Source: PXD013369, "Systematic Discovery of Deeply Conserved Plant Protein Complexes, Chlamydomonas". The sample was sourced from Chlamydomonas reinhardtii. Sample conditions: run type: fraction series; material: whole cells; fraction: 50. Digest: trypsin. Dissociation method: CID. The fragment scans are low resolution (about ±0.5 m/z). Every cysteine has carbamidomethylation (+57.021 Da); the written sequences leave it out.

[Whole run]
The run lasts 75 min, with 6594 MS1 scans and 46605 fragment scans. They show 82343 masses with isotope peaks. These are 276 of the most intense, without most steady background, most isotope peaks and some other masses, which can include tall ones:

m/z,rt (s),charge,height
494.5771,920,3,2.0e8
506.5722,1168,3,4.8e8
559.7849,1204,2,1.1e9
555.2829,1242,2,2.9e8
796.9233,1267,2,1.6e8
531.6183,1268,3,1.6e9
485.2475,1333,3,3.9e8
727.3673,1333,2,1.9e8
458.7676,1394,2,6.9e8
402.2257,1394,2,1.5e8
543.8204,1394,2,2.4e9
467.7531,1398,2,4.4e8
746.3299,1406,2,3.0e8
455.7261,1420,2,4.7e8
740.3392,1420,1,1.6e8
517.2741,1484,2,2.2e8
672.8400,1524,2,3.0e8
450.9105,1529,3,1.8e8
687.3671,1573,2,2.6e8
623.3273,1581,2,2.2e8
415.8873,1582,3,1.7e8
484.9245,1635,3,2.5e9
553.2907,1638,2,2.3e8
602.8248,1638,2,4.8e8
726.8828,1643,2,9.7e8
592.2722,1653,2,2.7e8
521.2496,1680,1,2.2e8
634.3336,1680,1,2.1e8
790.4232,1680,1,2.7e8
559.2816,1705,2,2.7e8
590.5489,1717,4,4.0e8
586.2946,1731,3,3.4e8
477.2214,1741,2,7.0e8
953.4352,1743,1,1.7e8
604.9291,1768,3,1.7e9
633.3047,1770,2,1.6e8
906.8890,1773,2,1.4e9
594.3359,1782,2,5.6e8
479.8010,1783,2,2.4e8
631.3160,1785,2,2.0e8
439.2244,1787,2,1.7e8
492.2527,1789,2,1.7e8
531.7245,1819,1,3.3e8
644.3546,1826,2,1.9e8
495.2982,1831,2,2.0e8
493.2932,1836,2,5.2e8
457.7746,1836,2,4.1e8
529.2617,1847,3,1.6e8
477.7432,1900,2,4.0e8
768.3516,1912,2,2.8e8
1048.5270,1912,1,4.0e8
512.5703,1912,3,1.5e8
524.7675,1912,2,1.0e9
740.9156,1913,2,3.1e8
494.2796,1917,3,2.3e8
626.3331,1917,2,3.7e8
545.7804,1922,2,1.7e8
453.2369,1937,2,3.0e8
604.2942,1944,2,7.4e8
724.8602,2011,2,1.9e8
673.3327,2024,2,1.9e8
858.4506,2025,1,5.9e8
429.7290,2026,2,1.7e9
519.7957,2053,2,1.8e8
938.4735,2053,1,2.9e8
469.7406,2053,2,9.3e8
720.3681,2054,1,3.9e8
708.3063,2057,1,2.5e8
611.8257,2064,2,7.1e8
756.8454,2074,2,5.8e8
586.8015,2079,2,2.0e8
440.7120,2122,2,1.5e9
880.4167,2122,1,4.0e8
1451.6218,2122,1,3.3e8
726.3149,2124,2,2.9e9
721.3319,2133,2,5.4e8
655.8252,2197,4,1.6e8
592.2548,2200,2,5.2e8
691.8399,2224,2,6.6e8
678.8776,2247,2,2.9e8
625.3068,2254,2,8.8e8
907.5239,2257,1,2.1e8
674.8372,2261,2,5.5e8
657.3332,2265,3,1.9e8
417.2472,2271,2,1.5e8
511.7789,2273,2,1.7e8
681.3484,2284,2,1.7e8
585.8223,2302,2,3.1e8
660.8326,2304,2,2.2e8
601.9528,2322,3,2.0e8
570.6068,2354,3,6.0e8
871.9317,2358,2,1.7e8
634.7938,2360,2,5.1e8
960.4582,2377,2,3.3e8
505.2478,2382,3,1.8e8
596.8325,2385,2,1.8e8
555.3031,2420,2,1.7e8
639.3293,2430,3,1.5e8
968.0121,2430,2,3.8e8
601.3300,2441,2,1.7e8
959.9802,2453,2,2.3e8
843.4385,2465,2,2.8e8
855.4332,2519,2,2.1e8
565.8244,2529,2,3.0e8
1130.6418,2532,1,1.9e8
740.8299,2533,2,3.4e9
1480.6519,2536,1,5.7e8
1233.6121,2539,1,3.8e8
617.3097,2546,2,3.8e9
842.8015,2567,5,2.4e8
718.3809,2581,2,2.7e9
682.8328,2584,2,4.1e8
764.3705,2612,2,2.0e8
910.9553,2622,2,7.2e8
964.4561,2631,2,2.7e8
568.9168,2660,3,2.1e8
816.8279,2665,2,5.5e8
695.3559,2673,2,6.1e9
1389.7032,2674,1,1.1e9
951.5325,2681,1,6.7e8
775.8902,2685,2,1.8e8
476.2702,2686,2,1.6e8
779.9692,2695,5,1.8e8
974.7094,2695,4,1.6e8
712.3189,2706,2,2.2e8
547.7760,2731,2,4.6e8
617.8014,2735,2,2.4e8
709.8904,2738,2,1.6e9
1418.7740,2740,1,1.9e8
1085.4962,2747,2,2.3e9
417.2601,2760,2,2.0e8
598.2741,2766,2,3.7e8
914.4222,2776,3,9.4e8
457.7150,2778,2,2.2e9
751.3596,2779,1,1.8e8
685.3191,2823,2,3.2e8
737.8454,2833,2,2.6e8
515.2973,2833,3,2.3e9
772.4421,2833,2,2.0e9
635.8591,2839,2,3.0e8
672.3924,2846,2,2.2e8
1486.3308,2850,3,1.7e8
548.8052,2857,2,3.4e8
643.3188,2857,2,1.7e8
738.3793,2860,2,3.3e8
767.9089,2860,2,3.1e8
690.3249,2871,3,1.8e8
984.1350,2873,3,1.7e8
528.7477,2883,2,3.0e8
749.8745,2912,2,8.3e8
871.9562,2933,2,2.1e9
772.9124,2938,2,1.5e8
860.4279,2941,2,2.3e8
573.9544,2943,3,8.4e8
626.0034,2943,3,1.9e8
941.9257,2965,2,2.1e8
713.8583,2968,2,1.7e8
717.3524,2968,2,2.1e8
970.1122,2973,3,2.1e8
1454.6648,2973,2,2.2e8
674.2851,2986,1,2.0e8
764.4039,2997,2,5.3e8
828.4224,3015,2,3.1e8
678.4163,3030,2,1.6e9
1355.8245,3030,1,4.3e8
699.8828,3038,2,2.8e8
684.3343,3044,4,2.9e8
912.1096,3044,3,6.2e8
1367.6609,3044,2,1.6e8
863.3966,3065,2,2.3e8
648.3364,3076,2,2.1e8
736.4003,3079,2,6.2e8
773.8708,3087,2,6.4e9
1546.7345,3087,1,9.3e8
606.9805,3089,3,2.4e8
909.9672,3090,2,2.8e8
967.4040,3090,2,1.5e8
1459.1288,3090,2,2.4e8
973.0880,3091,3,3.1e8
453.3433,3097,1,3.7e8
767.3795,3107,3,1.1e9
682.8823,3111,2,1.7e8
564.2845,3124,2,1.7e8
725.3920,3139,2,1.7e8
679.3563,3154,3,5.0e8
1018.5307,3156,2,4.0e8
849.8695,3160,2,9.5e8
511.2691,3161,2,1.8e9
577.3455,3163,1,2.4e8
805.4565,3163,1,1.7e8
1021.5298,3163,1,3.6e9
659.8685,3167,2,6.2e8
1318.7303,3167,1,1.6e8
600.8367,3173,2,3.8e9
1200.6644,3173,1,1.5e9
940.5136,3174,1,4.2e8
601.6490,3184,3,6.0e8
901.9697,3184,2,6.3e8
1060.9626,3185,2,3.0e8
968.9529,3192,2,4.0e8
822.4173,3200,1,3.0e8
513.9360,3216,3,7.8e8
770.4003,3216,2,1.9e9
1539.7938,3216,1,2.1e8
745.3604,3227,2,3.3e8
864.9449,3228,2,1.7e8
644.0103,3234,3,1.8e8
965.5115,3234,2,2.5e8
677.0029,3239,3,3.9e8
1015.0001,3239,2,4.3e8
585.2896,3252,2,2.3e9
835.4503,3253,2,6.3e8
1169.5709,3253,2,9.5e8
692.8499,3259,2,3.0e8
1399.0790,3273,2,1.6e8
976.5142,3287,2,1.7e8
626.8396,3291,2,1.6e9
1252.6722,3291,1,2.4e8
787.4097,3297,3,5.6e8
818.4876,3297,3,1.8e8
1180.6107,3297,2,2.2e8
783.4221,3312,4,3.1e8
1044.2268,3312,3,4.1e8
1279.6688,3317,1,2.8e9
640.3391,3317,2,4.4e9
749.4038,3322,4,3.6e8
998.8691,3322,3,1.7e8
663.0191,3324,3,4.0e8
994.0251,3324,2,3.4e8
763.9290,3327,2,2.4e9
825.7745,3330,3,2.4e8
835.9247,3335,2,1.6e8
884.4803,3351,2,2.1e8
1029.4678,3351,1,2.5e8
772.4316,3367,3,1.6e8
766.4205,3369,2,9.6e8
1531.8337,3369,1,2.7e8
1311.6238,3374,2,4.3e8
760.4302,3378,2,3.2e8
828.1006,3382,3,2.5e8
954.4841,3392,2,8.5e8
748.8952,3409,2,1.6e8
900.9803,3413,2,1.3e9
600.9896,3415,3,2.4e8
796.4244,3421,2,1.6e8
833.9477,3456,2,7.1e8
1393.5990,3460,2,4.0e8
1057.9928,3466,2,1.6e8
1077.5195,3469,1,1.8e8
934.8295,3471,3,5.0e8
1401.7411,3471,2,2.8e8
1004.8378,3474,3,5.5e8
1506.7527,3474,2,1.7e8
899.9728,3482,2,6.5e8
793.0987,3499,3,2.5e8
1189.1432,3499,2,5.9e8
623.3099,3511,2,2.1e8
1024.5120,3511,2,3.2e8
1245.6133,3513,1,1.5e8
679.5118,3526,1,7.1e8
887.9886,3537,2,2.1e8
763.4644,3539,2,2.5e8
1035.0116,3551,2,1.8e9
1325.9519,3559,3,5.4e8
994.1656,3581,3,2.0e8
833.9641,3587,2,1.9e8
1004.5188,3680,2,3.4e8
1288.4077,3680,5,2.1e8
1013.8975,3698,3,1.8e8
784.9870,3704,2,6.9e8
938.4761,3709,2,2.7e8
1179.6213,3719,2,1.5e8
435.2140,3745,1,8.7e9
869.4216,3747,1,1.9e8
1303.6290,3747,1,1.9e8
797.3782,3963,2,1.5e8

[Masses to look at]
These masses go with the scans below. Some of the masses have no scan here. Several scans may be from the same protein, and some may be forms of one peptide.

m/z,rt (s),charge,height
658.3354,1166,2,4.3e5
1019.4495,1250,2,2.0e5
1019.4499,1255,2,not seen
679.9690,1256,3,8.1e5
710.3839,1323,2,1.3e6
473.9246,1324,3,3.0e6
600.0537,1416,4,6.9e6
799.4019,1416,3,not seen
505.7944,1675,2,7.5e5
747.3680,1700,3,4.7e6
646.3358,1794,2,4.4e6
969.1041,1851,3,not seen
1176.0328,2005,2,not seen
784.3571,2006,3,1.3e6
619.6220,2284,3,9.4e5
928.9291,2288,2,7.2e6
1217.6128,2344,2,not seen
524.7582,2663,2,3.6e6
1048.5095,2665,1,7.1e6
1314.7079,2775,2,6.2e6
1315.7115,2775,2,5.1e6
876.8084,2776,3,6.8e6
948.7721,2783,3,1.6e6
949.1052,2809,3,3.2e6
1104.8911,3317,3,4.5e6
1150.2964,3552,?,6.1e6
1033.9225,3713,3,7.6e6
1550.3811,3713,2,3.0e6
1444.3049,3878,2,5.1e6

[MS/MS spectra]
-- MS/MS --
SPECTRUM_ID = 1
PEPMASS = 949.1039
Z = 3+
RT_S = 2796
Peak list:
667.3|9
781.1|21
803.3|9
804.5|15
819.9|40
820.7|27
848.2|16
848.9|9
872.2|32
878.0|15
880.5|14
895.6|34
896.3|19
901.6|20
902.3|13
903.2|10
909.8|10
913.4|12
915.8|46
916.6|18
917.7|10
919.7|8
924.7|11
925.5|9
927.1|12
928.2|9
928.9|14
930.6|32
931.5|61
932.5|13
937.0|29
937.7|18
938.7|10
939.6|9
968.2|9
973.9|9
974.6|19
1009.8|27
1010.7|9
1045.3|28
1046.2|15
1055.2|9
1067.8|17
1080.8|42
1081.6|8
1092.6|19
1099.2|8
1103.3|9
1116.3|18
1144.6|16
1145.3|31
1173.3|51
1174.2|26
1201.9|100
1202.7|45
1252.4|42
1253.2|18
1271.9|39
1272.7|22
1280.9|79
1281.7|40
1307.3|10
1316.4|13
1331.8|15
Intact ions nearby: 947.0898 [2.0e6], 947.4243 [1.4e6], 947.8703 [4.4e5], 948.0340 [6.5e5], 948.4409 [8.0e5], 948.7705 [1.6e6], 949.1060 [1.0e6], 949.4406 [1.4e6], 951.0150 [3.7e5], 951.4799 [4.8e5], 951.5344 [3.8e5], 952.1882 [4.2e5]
Peptide: AAAAGTGGGAAAAAAEDWPDRLSCGVDEAR isolated at M+1
Assignment confidence: 0.99
Protein: Uncharacterized protein (CHLRE_07g326100v5, A8IHS0)
Ions assigned: 880.5 [b13-H2O] | 973.9 [y17^2] | 1009.8 [y18^2] | 1045.3 [y19^2] | 1080.8 [y20^2] | 1116.3 [y21^2] | 1144.6 [y22^2 or y10-H2O] | 1173.3 [y23^2] | 1201.9 [y24^2] | 1252.4 [y25^2] | 1280.9 [y26^2] | 1316.4 [y27^2]

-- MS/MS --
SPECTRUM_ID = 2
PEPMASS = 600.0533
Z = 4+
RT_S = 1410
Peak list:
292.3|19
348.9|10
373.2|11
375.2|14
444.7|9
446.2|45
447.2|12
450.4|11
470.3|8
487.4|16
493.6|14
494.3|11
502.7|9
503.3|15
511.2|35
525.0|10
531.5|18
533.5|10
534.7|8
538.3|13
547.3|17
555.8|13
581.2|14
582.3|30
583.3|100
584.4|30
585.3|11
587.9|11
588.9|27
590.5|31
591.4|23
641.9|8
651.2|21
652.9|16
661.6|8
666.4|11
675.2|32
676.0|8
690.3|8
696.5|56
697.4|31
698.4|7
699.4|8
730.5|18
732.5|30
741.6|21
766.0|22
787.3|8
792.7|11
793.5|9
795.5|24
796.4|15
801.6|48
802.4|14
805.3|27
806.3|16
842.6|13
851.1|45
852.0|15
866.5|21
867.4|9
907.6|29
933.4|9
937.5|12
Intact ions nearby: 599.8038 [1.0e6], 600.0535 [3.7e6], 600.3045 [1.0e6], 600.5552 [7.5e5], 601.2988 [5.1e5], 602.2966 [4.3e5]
Peptide: RTDTESDKAAQQQAAVLHAAER isolated at M+1
Assignment confidence: 0.99
Protein: Uncharacterized protein (CHLRE_07g326100v5, A8IHS0)
Ions assigned: 292.3 [y5^2] | 348.9 [y6^2] | 373.2 [b3] | 375.2 [y3] | 446.2 [y4] | 447.2 [y4 13C] | 511.2 [b14^3] | 538.3 [b10^2] | 583.3 [y5] | 584.4 [y5 13C] | 661.6 [y12^2] | 666.4 [b12^2] | 690.3 [b6] | 696.5 [y6] | 697.4 [y6 13C] | 730.5 [b13^2] | 732.5 [y14^2] | 766.0 [b14^2] | 787.3 [b7-H2O] | 795.5 [y7] | 801.6 [b15^2] | 805.3 [b7] | 806.3 [b7 13C] | 851.1 [b16^2] | 866.5 [y8] | 867.4 [y8 13C] | 907.6 [b17^2] | 933.4 [b8] | 937.5 [y9]

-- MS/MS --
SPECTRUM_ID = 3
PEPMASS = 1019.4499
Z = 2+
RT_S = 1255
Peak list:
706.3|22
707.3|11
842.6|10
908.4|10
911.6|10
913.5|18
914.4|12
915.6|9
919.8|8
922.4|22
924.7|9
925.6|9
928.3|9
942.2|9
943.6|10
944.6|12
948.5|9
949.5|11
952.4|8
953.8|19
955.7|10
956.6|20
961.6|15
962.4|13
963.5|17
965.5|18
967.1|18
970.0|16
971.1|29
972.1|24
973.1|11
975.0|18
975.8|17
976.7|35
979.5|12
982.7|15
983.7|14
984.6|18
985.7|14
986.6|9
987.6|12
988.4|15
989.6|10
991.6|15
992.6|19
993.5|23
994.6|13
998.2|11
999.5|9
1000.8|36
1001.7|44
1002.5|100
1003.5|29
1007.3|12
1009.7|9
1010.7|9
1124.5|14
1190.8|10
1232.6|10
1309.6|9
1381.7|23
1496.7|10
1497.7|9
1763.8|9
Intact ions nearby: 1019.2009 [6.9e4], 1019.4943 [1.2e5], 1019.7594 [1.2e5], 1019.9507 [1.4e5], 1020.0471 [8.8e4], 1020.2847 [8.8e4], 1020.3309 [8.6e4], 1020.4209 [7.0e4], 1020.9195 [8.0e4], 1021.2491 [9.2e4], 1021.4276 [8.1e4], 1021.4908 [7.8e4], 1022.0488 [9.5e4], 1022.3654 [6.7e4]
Peptide: VAEATADAGKDTEMADADEK
Assignment confidence: 0.90
Protein: DEK-C domain-containing protein (CHLRE_12g513150v5, A8JH97)
Ions assigned: 908.4 [y8] | 970.0 [y19^2] | 1010.7 [precursor-H2O^2] | 1124.5 [y10] | 1309.6 [y12]

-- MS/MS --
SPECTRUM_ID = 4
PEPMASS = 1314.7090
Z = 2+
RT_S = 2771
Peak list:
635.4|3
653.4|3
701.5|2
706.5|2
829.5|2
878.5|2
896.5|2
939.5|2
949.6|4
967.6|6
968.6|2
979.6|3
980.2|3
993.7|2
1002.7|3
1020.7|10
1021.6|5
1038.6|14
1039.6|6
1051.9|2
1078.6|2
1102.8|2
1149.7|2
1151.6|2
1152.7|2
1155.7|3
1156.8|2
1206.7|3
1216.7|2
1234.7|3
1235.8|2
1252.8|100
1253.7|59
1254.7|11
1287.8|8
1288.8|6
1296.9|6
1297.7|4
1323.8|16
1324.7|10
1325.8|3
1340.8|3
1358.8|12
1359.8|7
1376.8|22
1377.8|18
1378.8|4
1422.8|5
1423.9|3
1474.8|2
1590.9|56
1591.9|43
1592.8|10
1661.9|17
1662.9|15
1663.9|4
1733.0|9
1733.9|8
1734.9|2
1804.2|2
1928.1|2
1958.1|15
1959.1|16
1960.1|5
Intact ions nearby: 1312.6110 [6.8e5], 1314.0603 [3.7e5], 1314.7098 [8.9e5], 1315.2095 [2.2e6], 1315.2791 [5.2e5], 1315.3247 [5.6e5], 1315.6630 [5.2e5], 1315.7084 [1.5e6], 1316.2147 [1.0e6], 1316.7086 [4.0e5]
Peptide: VAAALTGSPGAAAPAVAPPTQQGAALVDR
Assignment confidence: 0.90
Protein: Uncharacterized protein (CHLRE_07g326100v5, A8IHS0)
Ions assigned: 653.4 [b8-H2O] | 701.5 [y7] | 829.5 [y8] | 878.5 [b11-H2O] | 896.5 [b11] | 949.6 [b12-H2O] | 967.6 [b12] | 968.6 [b12 13C] | 979.6 [y21^2] | 1020.7 [b13-H2O] | 1038.6 [b13] | 1039.6 [b13 13C] | 1155.7 [y11] | 1156.8 [y11 13C] | 1206.7 [b15] | 1234.7 [y12-H2O] | 1235.8 [y12-H2O 13C] | 1252.8 [y12] | 1253.7 [y12 13C] | 1287.8 [b16-H2O] | 1323.8 [y13] | 1324.7 [y13 13C] | 1358.8 [b17-H2O] | 1376.8 [b17] | 1377.8 [b17 13C] | 1422.8 [y14] | 1423.9 [y14 13C] | 1590.9 [y16] | 1591.9 [y16 13C] | 1661.9 [y17] | 1662.9 [y17 13C] | 1733.0 [y18] | 1733.9 [y18 13C] | 1928.1 [b22] | 1958.1 [y21] | 1959.1 [y21 13C]

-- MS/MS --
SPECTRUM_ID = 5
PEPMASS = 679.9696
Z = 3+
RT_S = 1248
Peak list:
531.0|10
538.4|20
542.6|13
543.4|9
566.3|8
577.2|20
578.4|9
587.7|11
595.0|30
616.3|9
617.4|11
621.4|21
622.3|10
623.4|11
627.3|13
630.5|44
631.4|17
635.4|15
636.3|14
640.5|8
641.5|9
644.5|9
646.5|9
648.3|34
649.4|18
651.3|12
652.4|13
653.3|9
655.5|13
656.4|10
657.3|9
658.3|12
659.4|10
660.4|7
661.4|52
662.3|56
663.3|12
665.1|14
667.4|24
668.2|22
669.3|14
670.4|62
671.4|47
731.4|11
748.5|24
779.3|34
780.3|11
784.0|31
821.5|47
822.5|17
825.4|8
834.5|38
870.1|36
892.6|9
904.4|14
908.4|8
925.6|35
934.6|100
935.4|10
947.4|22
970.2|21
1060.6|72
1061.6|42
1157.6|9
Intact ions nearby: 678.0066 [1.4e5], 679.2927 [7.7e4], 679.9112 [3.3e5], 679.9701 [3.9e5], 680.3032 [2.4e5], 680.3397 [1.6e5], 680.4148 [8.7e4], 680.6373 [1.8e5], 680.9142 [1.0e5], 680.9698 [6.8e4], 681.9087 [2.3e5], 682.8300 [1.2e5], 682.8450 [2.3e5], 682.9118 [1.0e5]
Peptide: VAEATADAGKDTEMADADEK
Assignment confidence: 0.99
Protein: DEK-C domain-containing protein (CHLRE_12g513150v5, A8JH97)
Ions assigned: 577.2 [y5] | 578.4 [y5 13C] | 630.5 [b13^2] | 640.5 [b7-H2O] | 648.3 [y6] | 649.4 [y6 13C] | 655.5 [y12^2] | 658.3 [b7] | 731.4 [b15^2] | 748.5 [y14^2] | 779.3 [y7] | 780.3 [y7 13C] | 784.0 [y15^2] | 825.4 [y16-H2O^2] | 834.5 [y16^2] | 870.1 [y17^2] | 908.4 [y8] | 934.6 [y18^2] | 970.2 [y19^2]

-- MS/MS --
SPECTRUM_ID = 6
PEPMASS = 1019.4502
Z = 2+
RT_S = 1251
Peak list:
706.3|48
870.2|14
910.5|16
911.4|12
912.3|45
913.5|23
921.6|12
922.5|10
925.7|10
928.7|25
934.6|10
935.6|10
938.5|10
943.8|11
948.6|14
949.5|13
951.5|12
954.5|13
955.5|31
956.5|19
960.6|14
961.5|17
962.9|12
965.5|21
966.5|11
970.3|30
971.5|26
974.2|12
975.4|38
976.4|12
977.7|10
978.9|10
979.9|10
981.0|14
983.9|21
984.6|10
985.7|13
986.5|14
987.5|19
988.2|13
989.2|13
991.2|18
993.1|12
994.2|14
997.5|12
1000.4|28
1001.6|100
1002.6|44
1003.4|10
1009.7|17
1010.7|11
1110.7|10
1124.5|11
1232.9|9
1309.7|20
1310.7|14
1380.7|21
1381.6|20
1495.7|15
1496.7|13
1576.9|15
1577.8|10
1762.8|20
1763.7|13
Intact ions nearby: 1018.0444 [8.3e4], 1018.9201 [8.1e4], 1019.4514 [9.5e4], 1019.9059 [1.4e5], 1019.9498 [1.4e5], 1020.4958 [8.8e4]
The same precursor as scan 3 and at about the same time. Shared peaks include scan 3's y10, y12 and y19^2.
Peptide: VAEATADAGKDTEMADADEK
Assignment confidence: 0.99
Protein: DEK-C domain-containing protein (CHLRE_12g513150v5, A8JH97)
Ions assigned: 870.2 [y17^2] | 934.6 [y18^2] | 970.3 [y19^2] | 1001.6 [a11] | 1124.5 [y10] | 1309.7 [y12] | 1310.7 [y12 13C] | 1380.7 [y13] | 1381.6 [y13 13C] | 1495.7 [y14] | 1496.7 [y14 13C] | 1576.9 [b16] | 1577.8 [b16 13C] | 1762.8 [b18] | 1763.7 [b18 13C]

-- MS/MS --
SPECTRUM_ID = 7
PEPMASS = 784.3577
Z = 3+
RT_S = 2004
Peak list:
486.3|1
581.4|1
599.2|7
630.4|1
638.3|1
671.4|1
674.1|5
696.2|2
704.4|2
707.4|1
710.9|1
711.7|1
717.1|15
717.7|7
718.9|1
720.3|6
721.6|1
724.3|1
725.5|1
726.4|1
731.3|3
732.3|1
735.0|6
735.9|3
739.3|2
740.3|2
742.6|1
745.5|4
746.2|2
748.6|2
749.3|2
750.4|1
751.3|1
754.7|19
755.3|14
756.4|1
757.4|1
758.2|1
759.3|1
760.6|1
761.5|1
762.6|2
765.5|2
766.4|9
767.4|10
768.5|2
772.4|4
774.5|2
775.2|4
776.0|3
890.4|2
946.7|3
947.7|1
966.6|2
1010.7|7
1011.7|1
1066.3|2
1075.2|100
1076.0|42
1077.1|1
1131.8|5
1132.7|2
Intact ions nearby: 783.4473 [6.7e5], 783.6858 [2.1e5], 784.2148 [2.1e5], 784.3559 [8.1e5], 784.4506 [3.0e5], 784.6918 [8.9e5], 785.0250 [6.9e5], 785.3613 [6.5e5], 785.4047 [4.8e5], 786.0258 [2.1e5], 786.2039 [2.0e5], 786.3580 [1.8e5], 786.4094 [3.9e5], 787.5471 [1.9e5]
Peptide: VAEATADAGKDTEMADADEKEIA
Assignment confidence: 0.90
Protein: DEK-C domain-containing protein (CHLRE_12g513150v5, A8JH97)
Ions assigned: 717.1 [b21^3] | 731.3 [b15^2] | 754.7 [b22^3] | 946.7 [b19^2] | 1010.7 [b20^2] | 1075.2 [b21^2] | 1131.8 [b22^2]

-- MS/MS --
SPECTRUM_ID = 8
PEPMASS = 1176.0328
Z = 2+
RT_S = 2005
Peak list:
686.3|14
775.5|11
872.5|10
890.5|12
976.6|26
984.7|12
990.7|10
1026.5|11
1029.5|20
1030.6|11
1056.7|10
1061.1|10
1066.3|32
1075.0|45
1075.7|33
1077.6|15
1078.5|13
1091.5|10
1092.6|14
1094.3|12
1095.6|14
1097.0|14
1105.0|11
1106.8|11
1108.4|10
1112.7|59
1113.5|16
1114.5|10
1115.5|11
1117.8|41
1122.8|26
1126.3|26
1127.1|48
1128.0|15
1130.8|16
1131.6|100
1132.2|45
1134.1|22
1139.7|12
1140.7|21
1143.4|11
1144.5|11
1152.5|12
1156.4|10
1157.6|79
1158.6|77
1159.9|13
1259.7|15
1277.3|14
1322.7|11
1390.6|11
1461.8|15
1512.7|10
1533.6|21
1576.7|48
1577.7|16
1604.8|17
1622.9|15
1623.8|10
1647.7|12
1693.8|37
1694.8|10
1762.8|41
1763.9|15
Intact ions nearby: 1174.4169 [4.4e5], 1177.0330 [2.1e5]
Relative to scan 5, the neutral mass is about 313.16 Da heavier. Shifted by that mass, divided by the ion's charge: scan 5's y5 to 890.5 (y8 here), y7 to 1092.6 (y10 here), y17^2 to 1026.5 (y20^2 here).
Peptide: VAEATADAGKDTEMADADEKEIA
Assignment confidence: 0.99
Protein: DEK-C domain-containing protein (CHLRE_12g513150v5, A8JH97)
Ions assigned: 686.3 [y6-H2O] | 775.5 [y7] | 872.5 [y8-H2O] | 890.5 [y8] | 1026.5 [y20^2] | 1029.5 [b11] | 1030.6 [b11 13C] | 1075.0 [b21^2] | 1092.6 [y10] | 1131.6 [b22^2] | 1259.7 [b13] | 1322.7 [y12] | 1390.6 [b14] | 1576.7 [b16] | 1577.7 [b16 13C] | 1604.8 [y15-H2O] | 1622.9 [y15] | 1623.8 [y15 13C] | 1647.7 [b17] | 1693.8 [y16] | 1694.8 [y16 13C] | 1762.8 [b18] | 1763.9 [b18 13C]

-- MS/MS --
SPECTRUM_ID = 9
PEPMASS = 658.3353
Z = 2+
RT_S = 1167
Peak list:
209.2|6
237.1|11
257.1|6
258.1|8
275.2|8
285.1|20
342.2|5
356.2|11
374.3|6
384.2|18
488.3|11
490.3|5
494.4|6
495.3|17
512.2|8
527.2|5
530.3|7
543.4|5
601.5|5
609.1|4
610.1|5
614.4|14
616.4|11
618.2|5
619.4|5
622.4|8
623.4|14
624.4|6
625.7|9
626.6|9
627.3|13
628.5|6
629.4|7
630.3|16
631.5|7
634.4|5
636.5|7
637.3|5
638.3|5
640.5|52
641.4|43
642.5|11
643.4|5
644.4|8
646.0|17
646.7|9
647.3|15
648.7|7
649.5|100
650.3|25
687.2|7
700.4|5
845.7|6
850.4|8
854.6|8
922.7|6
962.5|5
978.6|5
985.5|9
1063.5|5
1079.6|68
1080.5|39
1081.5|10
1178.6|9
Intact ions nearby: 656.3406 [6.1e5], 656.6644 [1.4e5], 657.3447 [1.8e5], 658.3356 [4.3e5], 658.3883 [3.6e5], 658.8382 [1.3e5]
Peptide: HVTQYAGLDSPK
Assignment confidence: 0.99
Protein: Uncharacterized protein (CHLRE_01g070202v5, A0A2K3E8J0)
Ions assigned: 209.2 [a2] | 237.1 [b2] | 601.5 [a5] | 616.4 [y6] | 629.4 [b5] | 649.5 [precursor-H2O^2] | 700.4 [b6] | 850.4 [y8] | 978.6 [y9] | 985.5 [b9] | 1079.6 [y10] | 1080.5 [y10 13C] | 1178.6 [y11]

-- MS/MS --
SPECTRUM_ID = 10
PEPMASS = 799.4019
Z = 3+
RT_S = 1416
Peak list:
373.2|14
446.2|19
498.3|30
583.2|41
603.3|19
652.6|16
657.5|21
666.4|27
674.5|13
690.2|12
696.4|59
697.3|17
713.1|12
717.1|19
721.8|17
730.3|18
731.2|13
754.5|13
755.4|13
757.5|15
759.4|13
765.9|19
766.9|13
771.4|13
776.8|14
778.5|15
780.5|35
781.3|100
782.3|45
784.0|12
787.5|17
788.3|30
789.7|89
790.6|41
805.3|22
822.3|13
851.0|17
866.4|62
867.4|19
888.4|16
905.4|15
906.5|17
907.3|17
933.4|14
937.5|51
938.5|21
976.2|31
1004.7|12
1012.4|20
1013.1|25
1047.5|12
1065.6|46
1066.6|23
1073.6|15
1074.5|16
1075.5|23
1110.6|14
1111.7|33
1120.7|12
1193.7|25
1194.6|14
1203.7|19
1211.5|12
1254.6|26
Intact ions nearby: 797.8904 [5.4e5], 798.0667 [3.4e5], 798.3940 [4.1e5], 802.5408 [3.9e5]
Peptide: RTDTESDKAAQQQAAVLHAAER
Assignment confidence: 0.99
Protein: Uncharacterized protein (CHLRE_07g326100v5, A8IHS0)
Ions assigned: 373.2 [b3] | 446.2 [y4] | 583.2 [y5] | 603.3 [b5] | 657.5 [b12-H2O^2] | 666.4 [b12^2] | 690.2 [b6] | 696.4 [y6] | 697.3 [y6 13C] | 730.3 [b13^2] | 765.9 [b14^2] | 788.3 [b7-NH3] | 805.3 [b7] | 851.0 [b16^2] | 866.4 [y8] | 867.4 [y8 13C] | 905.4 [a8] | 933.4 [b8] | 937.5 [y9] | 938.5 [y9 13C] | 976.2 [b18^2] | 1065.6 [y10] | 1066.6 [y10 13C] | 1075.5 [b10] | 1111.7 [b21^2] | 1120.7 [y21^2] | 1193.7 [y11] | 1194.6 [y11 13C] | 1203.7 [b11]

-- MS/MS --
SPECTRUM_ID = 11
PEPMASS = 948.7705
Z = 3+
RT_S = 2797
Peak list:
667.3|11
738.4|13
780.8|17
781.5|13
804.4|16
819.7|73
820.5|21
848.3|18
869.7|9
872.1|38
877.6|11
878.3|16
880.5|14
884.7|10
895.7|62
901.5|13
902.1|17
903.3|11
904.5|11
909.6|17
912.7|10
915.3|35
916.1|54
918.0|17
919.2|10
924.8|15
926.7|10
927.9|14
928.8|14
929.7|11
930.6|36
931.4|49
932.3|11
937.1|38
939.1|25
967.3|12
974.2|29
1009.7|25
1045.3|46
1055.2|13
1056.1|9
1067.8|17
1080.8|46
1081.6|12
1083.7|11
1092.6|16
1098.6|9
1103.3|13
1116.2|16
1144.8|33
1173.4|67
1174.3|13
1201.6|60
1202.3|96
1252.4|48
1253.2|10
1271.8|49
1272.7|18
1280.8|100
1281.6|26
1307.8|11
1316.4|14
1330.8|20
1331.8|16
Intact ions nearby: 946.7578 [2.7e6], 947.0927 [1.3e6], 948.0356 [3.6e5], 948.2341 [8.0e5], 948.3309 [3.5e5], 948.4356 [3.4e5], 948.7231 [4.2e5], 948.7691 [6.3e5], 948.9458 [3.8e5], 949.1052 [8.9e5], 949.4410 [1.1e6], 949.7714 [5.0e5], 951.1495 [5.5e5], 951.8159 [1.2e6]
Peptide: AAAAGTGGGAAAAAAEDWPDRLSCGVDEAR
Assignment confidence: 0.90
Protein: Uncharacterized protein (CHLRE_07g326100v5, A8IHS0)
Ions assigned: 880.5 [b13-H2O] | 974.2 [y17^2] | 1009.7 [y18^2] | 1045.3 [y19^2] | 1080.8 [y20^2] | 1116.2 [y21^2] | 1144.8 [y22^2] | 1173.4 [y23^2] | 1201.6 [y24^2] | 1252.4 [y25^2] | 1280.8 [y26^2] | 1316.4 [y27^2]

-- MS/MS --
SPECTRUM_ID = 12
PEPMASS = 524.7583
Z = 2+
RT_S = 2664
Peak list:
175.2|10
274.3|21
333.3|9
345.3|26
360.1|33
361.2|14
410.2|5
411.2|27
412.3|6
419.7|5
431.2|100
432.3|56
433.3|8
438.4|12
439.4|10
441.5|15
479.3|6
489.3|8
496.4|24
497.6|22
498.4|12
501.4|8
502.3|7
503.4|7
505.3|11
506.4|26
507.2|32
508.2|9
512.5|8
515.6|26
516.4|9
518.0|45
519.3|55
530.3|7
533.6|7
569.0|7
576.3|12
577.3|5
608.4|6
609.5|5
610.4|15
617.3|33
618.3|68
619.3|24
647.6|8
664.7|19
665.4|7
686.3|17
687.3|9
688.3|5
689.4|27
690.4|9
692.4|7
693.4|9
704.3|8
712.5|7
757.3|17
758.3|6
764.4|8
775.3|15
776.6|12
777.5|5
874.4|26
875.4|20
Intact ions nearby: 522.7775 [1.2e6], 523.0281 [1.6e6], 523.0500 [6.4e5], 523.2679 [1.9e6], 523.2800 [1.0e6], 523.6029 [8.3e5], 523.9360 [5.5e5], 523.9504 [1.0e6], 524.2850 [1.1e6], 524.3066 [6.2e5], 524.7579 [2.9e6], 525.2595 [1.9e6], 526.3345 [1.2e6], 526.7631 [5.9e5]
Peptide: [Acetyl]-MDAAVSSAVR
Assignment confidence: 0.99
Protein: Uncharacterized protein (CHLRE_07g326100v5, A8IHS0)
Ions assigned: 175.2 [y1] | 274.3 [y2] | 345.3 [y3] | 360.1 [b3] | 431.2 [b4] | 438.4 [y9^2] | 501.4 [y5-H2O] | 519.3 [y5] | 530.3 [b5] | 617.3 [b6] | 618.3 [y6] | 619.3 [y6 13C] | 686.3 [b7-H2O] | 687.3 [b7-H2O 13C] | 689.4 [y7] | 690.4 [y7 13C] | 704.3 [b7] | 757.3 [b8-H2O] | 775.3 [b8] | 874.4 [b9]

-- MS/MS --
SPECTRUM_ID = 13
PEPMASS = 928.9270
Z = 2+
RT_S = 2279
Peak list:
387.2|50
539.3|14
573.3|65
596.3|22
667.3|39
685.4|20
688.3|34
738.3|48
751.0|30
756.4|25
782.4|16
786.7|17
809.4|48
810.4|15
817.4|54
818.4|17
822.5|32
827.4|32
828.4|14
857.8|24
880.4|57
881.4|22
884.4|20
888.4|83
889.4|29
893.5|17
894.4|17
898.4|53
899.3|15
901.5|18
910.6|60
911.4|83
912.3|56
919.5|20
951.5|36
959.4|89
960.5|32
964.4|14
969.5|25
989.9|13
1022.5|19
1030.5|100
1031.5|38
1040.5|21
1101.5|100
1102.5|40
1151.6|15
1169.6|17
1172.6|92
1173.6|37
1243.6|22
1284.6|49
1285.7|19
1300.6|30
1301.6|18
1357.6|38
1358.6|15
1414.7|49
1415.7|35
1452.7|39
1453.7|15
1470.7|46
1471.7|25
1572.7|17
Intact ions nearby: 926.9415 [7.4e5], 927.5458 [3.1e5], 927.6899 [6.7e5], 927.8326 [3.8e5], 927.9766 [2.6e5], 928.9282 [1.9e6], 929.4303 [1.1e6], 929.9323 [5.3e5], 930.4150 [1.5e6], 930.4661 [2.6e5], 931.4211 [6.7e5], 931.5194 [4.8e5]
Peptide: AAAAGTGGGAAAAAAEDWPDR
Assignment confidence: 0.99
Protein: Uncharacterized protein (CHLRE_07g326100v5, A8IHS0)
Ions assigned: 387.2 [y3] | 539.3 [b8-H2O] | 573.3 [y4] | 596.3 [b9-H2O] | 667.3 [b10-H2O] | 685.4 [b10] | 688.3 [y5] | 738.3 [b11-H2O] | 756.4 [b11] | 809.4 [b12-H2O] | 810.4 [b12-H2O 13C] | 817.4 [y6] | 818.4 [y6 13C] | 822.5 [y18^2] | 827.4 [b12] | 828.4 [b12 13C] | 884.4 [y20-H2O^2] | 888.4 [y7] | 889.4 [y7 13C] | 893.5 [y20^2] | 898.4 [b13] | 899.3 [b13 13C] | 951.5 [b14-H2O] | 959.4 [y8] | 960.5 [y8 13C] | 969.5 [b14] | 1022.5 [b15-H2O] | 1030.5 [y9] | 1031.5 [y9 13C] | 1040.5 [b15] | 1101.5 [y10] | 1102.5 [y10 13C] | 1151.6 [b16-H2O] | 1169.6 [b16] | 1172.6 [y11] | 1173.6 [y11 13C] | 1243.6 [y12] | 1284.6 [b17] | 1285.7 [b17 13C] | 1300.6 [y13] | 1301.6 [y13 13C] | 1357.6 [y14] | 1358.6 [y14 13C] | 1414.7 [y15] | 1415.7 [y15 13C] | 1452.7 [b18-H2O] | 1453.7 [b18-H2O 13C] | 1470.7 [b18] | 1471.7 [b18 13C] | 1572.7 [y17]

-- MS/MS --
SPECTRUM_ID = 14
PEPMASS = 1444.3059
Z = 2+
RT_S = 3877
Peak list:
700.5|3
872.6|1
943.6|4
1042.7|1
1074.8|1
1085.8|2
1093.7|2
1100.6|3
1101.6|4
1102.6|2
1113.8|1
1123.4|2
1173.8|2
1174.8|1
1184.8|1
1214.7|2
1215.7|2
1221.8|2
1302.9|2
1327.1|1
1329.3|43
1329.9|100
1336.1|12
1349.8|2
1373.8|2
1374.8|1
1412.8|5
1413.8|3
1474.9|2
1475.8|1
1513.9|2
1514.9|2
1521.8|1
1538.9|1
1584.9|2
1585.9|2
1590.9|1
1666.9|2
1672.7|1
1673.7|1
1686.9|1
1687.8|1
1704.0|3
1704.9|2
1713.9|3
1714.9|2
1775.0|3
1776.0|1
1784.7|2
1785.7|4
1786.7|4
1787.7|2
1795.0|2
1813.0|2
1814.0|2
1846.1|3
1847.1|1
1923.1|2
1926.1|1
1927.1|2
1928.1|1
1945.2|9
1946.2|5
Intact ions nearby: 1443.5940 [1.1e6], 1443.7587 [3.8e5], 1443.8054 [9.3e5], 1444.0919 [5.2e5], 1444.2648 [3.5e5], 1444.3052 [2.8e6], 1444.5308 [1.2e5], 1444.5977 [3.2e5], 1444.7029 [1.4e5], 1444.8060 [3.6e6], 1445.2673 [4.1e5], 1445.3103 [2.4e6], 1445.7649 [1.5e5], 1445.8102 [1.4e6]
Peptide: VLQSPLGAQAGAGAGAQLLAAVATAGLAQLQA
Assignment confidence: 0.90
Protein: Uncharacterized protein (CHLRE_07g326100v5, A8IHS0)
Ions assigned: 700.5 [y7] | 943.6 [y10] | 1042.7 [y11] | 1184.8 [y13] | 1329.3 [y30-H2O^2] | 1349.8 [b16] | 1590.9 [b18] | 1704.0 [b19] | 1704.9 [b19 13C] | 1775.0 [b20] | 1776.0 [b20 13C] | 1795.0 [y20] | 1846.1 [b21] | 1847.1 [b21 13C] | 1945.2 [b22] | 1946.2 [b22 13C]

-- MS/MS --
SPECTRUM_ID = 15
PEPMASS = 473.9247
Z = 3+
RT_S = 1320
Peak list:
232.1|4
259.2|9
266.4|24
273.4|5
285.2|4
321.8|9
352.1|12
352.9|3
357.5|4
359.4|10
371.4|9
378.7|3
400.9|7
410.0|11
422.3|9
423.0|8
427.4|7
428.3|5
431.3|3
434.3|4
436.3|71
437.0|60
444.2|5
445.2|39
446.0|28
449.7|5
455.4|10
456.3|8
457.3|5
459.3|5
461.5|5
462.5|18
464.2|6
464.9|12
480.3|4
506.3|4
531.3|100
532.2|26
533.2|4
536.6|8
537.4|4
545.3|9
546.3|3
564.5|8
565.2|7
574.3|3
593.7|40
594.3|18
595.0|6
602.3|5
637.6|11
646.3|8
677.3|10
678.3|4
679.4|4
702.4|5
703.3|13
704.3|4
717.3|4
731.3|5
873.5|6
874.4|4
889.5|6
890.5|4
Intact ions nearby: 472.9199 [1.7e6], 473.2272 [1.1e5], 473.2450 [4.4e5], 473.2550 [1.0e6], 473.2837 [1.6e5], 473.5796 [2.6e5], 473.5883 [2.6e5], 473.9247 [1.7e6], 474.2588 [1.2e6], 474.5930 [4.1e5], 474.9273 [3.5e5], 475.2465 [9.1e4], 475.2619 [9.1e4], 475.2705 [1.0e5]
Peptide: KVFATVATAPDGSR
Assignment confidence: 0.99
Protein: Uncharacterized protein (CHLRE_07g326100v5, A8IHS0)
Ions assigned: 266.4 [y5^2] | 352.1 [y7^2] | 359.4 [b7^2] | 410.0 [b8^2] | 434.3 [y4] | 436.3 [b9-H2O^2] | 437.0 [y9^2] | 445.2 [b9^2] | 531.3 [y5] | 532.2 [y5 13C] | 602.3 [y6] | 646.3 [b6 or y13^2] | 703.3 [y7] | 704.3 [y7 13C] | 717.3 [b7] | 873.5 [y9] | 874.4 [y9 13C] | 889.5 [b9] | 890.5 [b9 13C]

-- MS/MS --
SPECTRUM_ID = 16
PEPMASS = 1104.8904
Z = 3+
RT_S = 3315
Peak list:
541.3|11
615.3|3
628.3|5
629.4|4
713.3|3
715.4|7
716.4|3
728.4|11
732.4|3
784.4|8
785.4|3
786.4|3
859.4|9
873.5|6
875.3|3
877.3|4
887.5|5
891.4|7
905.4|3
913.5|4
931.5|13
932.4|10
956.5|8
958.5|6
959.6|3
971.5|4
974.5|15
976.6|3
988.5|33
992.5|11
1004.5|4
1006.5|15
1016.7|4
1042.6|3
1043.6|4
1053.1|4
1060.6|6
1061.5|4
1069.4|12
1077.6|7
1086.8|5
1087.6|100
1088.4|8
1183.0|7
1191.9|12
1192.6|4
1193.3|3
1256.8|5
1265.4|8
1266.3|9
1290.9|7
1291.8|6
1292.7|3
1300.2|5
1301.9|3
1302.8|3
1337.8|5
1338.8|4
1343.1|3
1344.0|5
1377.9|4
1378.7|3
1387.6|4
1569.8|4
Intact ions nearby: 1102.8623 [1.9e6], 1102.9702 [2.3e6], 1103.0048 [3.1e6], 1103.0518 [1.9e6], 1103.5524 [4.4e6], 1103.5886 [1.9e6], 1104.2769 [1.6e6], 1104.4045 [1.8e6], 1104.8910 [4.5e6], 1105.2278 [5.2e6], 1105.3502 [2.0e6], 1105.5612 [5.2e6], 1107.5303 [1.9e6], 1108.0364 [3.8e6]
Peptide: GGLWAEVAFPAAATGAVAGAGGGAGTGAETASSPAVVR
Assignment confidence: 0.90
Protein: Uncharacterized protein (CHLRE_07g326100v5, A8IHS0)
Ions assigned: 541.3 [y5] | 628.3 [y6] | 713.3 [b7] | 715.4 [y7] | 716.4 [y7 13C] | 784.4 [b8] | 785.4 [b8 13C] | 887.5 [y9] | 931.5 [b9] | 1016.7 [y10] | 1087.6 [y11] | 1088.4 [y11 13C] | 1191.9 [y29^2] | 1265.4 [y30^2] | 1302.8 [y14] | 1343.1 [b32^2]

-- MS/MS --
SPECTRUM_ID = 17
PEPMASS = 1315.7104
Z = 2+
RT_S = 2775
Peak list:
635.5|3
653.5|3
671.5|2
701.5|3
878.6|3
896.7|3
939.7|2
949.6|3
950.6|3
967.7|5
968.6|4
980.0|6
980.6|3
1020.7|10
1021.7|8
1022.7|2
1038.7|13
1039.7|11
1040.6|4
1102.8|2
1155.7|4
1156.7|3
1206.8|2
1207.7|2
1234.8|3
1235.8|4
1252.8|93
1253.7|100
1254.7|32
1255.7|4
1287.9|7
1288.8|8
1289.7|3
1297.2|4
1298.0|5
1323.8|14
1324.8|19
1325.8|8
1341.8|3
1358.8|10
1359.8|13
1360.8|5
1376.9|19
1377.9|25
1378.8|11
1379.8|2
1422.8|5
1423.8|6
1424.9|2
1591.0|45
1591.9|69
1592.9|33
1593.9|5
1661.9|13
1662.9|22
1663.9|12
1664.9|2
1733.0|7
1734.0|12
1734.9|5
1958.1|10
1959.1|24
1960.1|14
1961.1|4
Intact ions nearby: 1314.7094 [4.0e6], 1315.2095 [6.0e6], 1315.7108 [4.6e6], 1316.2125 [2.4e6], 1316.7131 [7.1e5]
Peptide: VAAALTGSPGAAAPAVAPPTQQGAALVDR isolated at M+2
Assignment confidence: 0.90
Protein: Uncharacterized protein (CHLRE_07g326100v5, A8IHS0)
Ions assigned: 653.5 [b8-H2O] | 671.5 [b8] | 701.5 [y7] | 878.6 [b11-H2O] | 896.7 [b11] | 949.6 [b12-H2O] | 967.7 [b12] | 968.6 [b12 13C] | 1020.7 [b13-H2O] | 1038.7 [b13] | 1155.7 [y11] | 1156.7 [y11 13C] | 1206.8 [b15] | 1234.8 [y12-H2O] | 1235.8 [y12-NH3] | 1252.8 [y12] | 1287.9 [b16-H2O] | 1288.8 [b16-NH3] | 1289.7 [b16-NH3 13C] | 1323.8 [y13] | 1358.8 [b17-H2O] | 1359.8 [b17-NH3] | 1360.8 [b17-NH3 13C] | 1376.9 [b17] | 1422.8 [y14] | 1591.0 [y16] | 1661.9 [y17] | 1733.0 [y18] | 1958.1 [y21]

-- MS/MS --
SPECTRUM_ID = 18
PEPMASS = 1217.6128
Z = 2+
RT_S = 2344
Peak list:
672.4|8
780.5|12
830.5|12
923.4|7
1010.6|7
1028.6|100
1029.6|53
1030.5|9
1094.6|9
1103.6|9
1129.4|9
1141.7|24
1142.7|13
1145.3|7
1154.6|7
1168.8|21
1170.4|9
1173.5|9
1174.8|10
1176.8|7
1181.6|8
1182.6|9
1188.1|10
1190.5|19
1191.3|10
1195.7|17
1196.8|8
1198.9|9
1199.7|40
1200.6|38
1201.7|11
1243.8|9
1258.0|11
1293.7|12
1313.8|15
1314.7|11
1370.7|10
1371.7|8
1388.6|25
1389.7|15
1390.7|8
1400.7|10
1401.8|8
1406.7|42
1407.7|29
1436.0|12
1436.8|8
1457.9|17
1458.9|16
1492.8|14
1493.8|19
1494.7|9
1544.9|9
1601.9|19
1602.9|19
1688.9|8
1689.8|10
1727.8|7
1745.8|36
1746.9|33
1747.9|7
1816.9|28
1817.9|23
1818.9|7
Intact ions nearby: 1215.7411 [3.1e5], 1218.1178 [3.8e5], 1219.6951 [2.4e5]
Peptide: FVNSAVAGSGSGSGDLPTGTQQVVAK
Assignment confidence: 0.99
Protein: K Homology domain-containing protein (CHLRE_16g672750v5, A8J3F8)
Ions assigned: 830.5 [y8] | 1010.6 [y10-H2O] | 1028.6 [y10] | 1029.6 [y10 13C] | 1094.6 [y24^2] | 1103.6 [b13-H2O] | 1141.7 [y11] | 1142.7 [y11 13C] | 1293.7 [b15] | 1313.8 [y13] | 1314.7 [y13 13C] | 1388.6 [b16-H2O] | 1400.7 [y14] | 1401.8 [y14 13C] | 1406.7 [b16] | 1407.7 [b16 13C] | 1457.9 [y15] | 1458.9 [y15 13C] | 1544.9 [y16] | 1601.9 [y17] | 1602.9 [y17 13C] | 1688.9 [y18] | 1689.8 [y18 13C] | 1727.8 [y19-H2O] | 1745.8 [y19] | 1746.9 [y19 13C] | 1816.9 [y20] | 1817.9 [y20 13C]

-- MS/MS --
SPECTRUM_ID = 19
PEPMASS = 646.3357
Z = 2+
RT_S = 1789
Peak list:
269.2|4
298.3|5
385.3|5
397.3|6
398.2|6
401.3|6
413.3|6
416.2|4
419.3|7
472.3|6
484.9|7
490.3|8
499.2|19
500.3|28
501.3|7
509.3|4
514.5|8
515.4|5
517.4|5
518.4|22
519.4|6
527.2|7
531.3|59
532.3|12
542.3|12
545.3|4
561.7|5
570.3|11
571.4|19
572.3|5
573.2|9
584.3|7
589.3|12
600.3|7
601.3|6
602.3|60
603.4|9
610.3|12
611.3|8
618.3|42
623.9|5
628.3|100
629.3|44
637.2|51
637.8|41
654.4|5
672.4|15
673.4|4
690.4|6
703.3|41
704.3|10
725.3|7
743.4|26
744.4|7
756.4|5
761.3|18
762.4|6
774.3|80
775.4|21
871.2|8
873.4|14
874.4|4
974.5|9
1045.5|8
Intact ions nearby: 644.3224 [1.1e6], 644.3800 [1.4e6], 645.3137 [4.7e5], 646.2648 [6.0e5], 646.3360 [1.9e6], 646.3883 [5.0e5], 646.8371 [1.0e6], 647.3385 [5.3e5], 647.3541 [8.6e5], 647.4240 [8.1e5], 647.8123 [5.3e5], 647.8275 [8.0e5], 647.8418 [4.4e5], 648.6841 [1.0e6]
Compared with scan 15, this peptide measures about 128.10 Da lighter. The peaks in common include that scan's y5, y6, y7 and y9. Moved by the same mass: scan 15's b7 to 589.3 (b6 here), b9 to 761.3 (b8 here).
Peptide: VFATVATAPDGSR
Assignment confidence: 0.99
Protein: Uncharacterized protein (CHLRE_07g326100v5, A8IHS0)
Ions assigned: 401.3 [b4-H2O] | 416.2 [y4-H2O] | 419.3 [b4] | 490.3 [a5] | 500.3 [b5-H2O] | 501.3 [b5-H2O 13C] | 518.4 [b5] | 519.4 [b5 13C] | 531.3 [y5] | 532.3 [y5 13C] | 571.4 [b6-H2O] | 572.3 [b6-H2O 13C] | 584.3 [y6-H2O] | 589.3 [b6] | 602.3 [y6] | 603.4 [y6 13C] | 637.2 [precursor-H2O^2] | 672.4 [b7-H2O] | 673.4 [b7-H2O 13C] | 690.4 [b7] | 703.3 [y7] | 704.3 [y7 13C] | 743.4 [b8-H2O] | 744.4 [b8-H2O 13C] | 756.4 [y8-H2O] | 761.3 [b8] | 762.4 [b8 13C] | 774.3 [y8] | 775.4 [y8 13C] | 873.4 [y9] | 874.4 [y9 13C] | 974.5 [y10] | 1045.5 [y11]

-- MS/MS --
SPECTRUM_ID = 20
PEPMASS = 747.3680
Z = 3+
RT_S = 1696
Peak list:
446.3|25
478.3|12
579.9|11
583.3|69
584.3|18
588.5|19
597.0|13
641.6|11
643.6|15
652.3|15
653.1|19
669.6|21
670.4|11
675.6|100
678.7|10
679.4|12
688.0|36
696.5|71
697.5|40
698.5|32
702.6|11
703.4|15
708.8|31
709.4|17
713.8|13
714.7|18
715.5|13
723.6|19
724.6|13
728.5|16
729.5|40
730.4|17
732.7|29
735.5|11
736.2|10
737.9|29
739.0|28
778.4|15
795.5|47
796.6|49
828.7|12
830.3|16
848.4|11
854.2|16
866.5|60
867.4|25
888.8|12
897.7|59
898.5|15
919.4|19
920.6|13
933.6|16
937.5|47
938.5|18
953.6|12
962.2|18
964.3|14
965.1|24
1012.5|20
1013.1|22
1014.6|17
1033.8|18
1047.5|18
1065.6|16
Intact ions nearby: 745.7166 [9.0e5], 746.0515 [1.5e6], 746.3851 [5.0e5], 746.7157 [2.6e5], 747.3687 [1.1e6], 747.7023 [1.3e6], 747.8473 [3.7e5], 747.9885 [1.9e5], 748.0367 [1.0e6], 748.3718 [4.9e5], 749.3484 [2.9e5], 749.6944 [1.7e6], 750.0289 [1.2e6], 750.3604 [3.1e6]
Relative to scan 10, this peptide measures about 156.10 Da lighter. Recurring here: scan 10's y4, y5, y6, y8, y9 and y10. Moved by the same mass, divided by the ion's charge: that scan's b10 to 919.4 (b9 here), b11 to 1047.5 (b10 here), b14^2 to 688.0 (b13^2 here), b21^2 to 1033.8 (b20^2 here).
Peptide: TDTESDKAAQQQAAVLHAAER
Assignment confidence: 0.99
Protein: Uncharacterized protein (CHLRE_07g326100v5, A8IHS0)
Ions assigned: 446.3 [y4] | 583.3 [y5] | 584.3 [y5 13C] | 588.5 [b11^2 or y11-H2O^2] | 675.6 [y19^3] | 688.0 [b13^2] | 696.5 [y6] | 697.5 [y6 13C] | 723.6 [b14^2 or y14-H2O^2] | 732.7 [y14^2] | 778.4 [y7-NH3] | 795.5 [y7] | 796.6 [y15^2] | 848.4 [b8] | 854.2 [y16^2] | 866.5 [y8] | 867.4 [y8 13C] | 897.7 [y17^2] | 919.4 [b9] | 933.6 [b18^2] | 937.5 [y9] | 938.5 [y9 13C] | 962.2 [y18^2] | 1012.5 [y19^2] | 1033.8 [b20^2] | 1047.5 [b10] | 1065.6 [y10]

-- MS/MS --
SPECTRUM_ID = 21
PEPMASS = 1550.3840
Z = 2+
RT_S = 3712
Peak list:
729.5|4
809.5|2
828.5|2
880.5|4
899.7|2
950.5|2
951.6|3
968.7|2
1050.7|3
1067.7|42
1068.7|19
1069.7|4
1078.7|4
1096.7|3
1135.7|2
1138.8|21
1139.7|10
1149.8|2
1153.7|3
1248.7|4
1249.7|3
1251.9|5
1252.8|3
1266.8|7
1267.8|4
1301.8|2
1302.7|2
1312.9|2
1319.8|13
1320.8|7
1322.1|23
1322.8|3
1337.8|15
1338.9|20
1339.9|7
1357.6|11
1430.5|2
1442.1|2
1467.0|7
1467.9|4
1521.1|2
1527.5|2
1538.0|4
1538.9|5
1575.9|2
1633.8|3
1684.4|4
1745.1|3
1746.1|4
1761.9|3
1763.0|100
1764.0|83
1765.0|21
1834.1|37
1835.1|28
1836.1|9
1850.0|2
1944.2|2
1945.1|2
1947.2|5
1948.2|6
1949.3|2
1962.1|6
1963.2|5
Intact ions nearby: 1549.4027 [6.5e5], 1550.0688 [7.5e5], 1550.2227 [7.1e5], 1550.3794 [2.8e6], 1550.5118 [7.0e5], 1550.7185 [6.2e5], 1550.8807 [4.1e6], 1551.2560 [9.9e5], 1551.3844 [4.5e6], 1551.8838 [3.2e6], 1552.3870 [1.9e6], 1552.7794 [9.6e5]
Peptide: SSIVAPAASALGAGLAPQAQSLAPAAVLSQLLR
Assignment confidence: 0.99
Protein: Uncharacterized protein (CHLRE_07g326100v5, A8IHS0)
Ions assigned: 729.5 [y6] | 828.5 [y7] | 899.7 [y8] | 950.5 [b11-H2O] | 951.6 [b11-NH3] | 968.7 [b11] | 1050.7 [y10-NH3] | 1067.7 [y10] | 1068.7 [y10 13C] | 1078.7 [b13-H2O] | 1096.7 [b13] | 1135.7 [b14-H2O] | 1138.8 [y11] | 1139.7 [y11 13C] | 1153.7 [b14] | 1248.7 [b15-H2O] | 1251.9 [y12] | 1252.8 [y12 13C] | 1266.8 [b15] | 1267.8 [b15 13C] | 1319.8 [b16-H2O] | 1322.1 [y28^2] | 1337.8 [b16] | 1338.9 [y13] | 1339.9 [y13 13C] | 1357.6 [y29^2] | 1467.0 [y14] | 1467.9 [y14 13C] | 1538.0 [y15] | 1538.9 [y15 13C] | 1633.8 [b19] | 1746.1 [y17-NH3] | 1761.9 [b20] | 1763.0 [y17] | 1764.0 [y17 13C] | 1834.1 [y18] | 1835.1 [y18 13C] | 1944.2 [b22-H2O] | 1947.2 [y19] | 1948.2 [y19 13C] | 1962.1 [b22] | 1963.2 [b22 13C]

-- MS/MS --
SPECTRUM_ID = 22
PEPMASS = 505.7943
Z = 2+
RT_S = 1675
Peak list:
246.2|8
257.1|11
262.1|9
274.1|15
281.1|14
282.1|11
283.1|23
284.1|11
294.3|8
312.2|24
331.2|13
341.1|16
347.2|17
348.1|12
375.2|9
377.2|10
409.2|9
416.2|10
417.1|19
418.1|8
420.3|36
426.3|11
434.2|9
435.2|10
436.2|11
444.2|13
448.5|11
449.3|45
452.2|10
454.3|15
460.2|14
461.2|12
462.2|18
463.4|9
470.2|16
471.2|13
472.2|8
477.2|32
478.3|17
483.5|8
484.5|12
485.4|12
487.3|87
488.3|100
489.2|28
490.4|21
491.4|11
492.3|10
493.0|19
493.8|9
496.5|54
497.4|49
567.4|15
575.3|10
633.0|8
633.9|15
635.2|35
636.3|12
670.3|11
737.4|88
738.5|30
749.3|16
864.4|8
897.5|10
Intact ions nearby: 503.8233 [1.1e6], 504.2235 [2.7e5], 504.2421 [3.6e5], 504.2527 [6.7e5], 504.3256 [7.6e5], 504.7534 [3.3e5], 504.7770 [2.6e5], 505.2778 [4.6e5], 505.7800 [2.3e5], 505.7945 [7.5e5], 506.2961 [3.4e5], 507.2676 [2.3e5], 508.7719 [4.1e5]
Peptide: LCGLLIGHK
Assignment confidence: 0.99
Protein: K Homology domain-containing protein (CHLRE_16g672750v5, A8J3F8)
Ions assigned: 246.2 [a2] | 274.1 [b2] | 331.2 [b3] | 341.1 [y3] | 426.3 [b4-H2O] | 444.2 [b4] | 449.3 [y8^2] | 454.3 [y4] | 496.5 [precursor-H2O^2] | 567.4 [y5] | 670.3 [b6] | 737.4 [y7] | 738.5 [y7 13C] | 864.4 [b8] | 897.5 [y8]

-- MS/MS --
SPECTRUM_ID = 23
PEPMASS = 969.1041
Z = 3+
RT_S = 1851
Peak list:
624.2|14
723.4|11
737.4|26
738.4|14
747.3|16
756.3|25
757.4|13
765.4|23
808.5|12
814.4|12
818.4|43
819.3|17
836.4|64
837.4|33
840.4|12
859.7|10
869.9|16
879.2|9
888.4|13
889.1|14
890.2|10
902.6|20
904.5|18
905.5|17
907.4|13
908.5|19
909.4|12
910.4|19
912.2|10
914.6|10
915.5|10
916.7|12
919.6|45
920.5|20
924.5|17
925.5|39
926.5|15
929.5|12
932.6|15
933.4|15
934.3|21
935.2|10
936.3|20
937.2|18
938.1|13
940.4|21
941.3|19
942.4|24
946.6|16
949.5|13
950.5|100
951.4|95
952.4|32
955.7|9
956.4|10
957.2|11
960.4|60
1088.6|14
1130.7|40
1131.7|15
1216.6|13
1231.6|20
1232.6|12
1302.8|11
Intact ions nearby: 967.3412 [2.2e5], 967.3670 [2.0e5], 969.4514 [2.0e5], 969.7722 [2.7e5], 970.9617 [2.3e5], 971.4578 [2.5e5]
Peptide: AEEEAAKEDDKEEEATGLPTDEEIEK
Assignment confidence: 0.90
Protein: DEK-C domain-containing protein (CHLRE_12g513150v5, A8JH97)
Ions assigned: 840.4 [b8-H2O] | 888.4 [b16^2] | 956.4 [b9-NH3] | 960.4 [y8] | 1130.7 [y10] | 1131.7 [y10 13C] | 1216.6 [b11] | 1231.6 [y11] | 1232.6 [y11 13C] | 1302.8 [y12]

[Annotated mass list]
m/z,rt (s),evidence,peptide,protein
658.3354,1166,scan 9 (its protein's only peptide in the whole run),HVTQYAGLDSPK,Uncharacterized protein (A0A2K3E8J0) (rests on one peptide)
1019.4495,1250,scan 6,VAEATADAGKDTEMADADEK,DEK-C domain-containing protein (A8JH97)
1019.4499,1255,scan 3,VAEATADAGKDTEMADADEK,DEK-C domain-containing protein (A8JH97)
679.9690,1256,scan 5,VAEATADAGKDTEMADADEK,DEK-C domain-containing protein (A8JH97)
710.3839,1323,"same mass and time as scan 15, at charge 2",KVFATVATAPDGSR,Uncharacterized protein (A8IHS0)
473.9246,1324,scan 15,KVFATVATAPDGSR,Uncharacterized protein (A8IHS0)
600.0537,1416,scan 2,RTDTESDKAAQQQAAVLHAAER isolated at M+1,Uncharacterized protein (A8IHS0)
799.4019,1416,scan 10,RTDTESDKAAQQQAAVLHAAER,Uncharacterized protein (A8IHS0)
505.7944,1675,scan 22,LCGLLIGHK,K Homology domain-containing protein (A8J3F8)
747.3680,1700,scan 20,TDTESDKAAQQQAAVLHAAER,Uncharacterized protein (A8IHS0)
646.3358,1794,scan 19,VFATVATAPDGSR,Uncharacterized protein (A8IHS0)
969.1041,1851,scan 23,AEEEAAKEDDKEEEATGLPTDEEIEK,DEK-C domain-containing protein (A8JH97)
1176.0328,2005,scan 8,VAEATADAGKDTEMADADEKEIA,DEK-C domain-containing protein (A8JH97)
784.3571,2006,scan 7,VAEATADAGKDTEMADADEKEIA,DEK-C domain-containing protein (A8JH97)
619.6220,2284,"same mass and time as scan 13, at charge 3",AAAAGTGGGAAAAAAEDWPDR,Uncharacterized protein (A8IHS0)
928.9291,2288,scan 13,AAAAGTGGGAAAAAAEDWPDR,Uncharacterized protein (A8IHS0)
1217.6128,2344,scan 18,FVNSAVAGSGSGSGDLPTGTQQVVAK,K Homology domain-containing protein (A8J3F8)
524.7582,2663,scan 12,[Acetyl]-MDAAVSSAVR,Uncharacterized protein (A8IHS0)
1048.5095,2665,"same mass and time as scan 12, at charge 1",[Acetyl]-MDAAVSSAVR,Uncharacterized protein (A8IHS0)
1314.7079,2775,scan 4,VAAALTGSPGAAAPAVAPPTQQGAALVDR,Uncharacterized protein (A8IHS0)
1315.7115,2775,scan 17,VAAALTGSPGAAAPAVAPPTQQGAALVDR isolated at M+2,Uncharacterized protein (A8IHS0)
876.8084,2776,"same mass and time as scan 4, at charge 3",VAAALTGSPGAAAPAVAPPTQQGAALVDR,Uncharacterized protein (A8IHS0)
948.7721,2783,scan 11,AAAAGTGGGAAAAAAEDWPDRLSCGVDEAR,Uncharacterized protein (A8IHS0)
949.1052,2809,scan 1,AAAAGTGGGAAAAAAEDWPDRLSCGVDEAR isolated at M+1,Uncharacterized protein (A8IHS0)
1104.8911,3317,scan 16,GGLWAEVAFPAAATGAVAGAGGGAGTGAETASSPAVVR,Uncharacterized protein (A8IHS0)
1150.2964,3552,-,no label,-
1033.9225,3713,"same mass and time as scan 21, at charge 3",SSIVAPAASALGAGLAPQAQSLAPAAVLSQLLR,Uncharacterized protein (A8IHS0)
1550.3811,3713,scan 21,SSIVAPAASALGAGLAPQAQSLAPAAVLSQLLR,Uncharacterized protein (A8IHS0)
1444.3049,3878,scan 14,VLQSPLGAQAGAGAGAQLLAAVATAGLAQLQA,Uncharacterized protein (A8IHS0)

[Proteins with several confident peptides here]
- Scans 1, 2, 4, 10, 11, 12, 13, 14, 15, 16, 17, 19, 20 and 21: 11 peptides of Uncharacterized protein (CHLRE_07g326100v5, A8IHS0). These scans cover residues 1-39, 121-158, 166-220, 229-258, 340-353 and 408-439 of its 439 residues.
- Scans 3, 5, 6, 7, 8 and 23: 3 peptides of DEK-C domain-containing protein (CHLRE_12g513150v5, A8JH97). These scans cover residues 302-327 and 462-484 of its 484 residues.
- Scans 18 and 22: 2 peptides of K Homology domain-containing protein (CHLRE_16g672750v5, A8J3F8). These scans cover residues 21-46 and 151-159 of its 338 residues.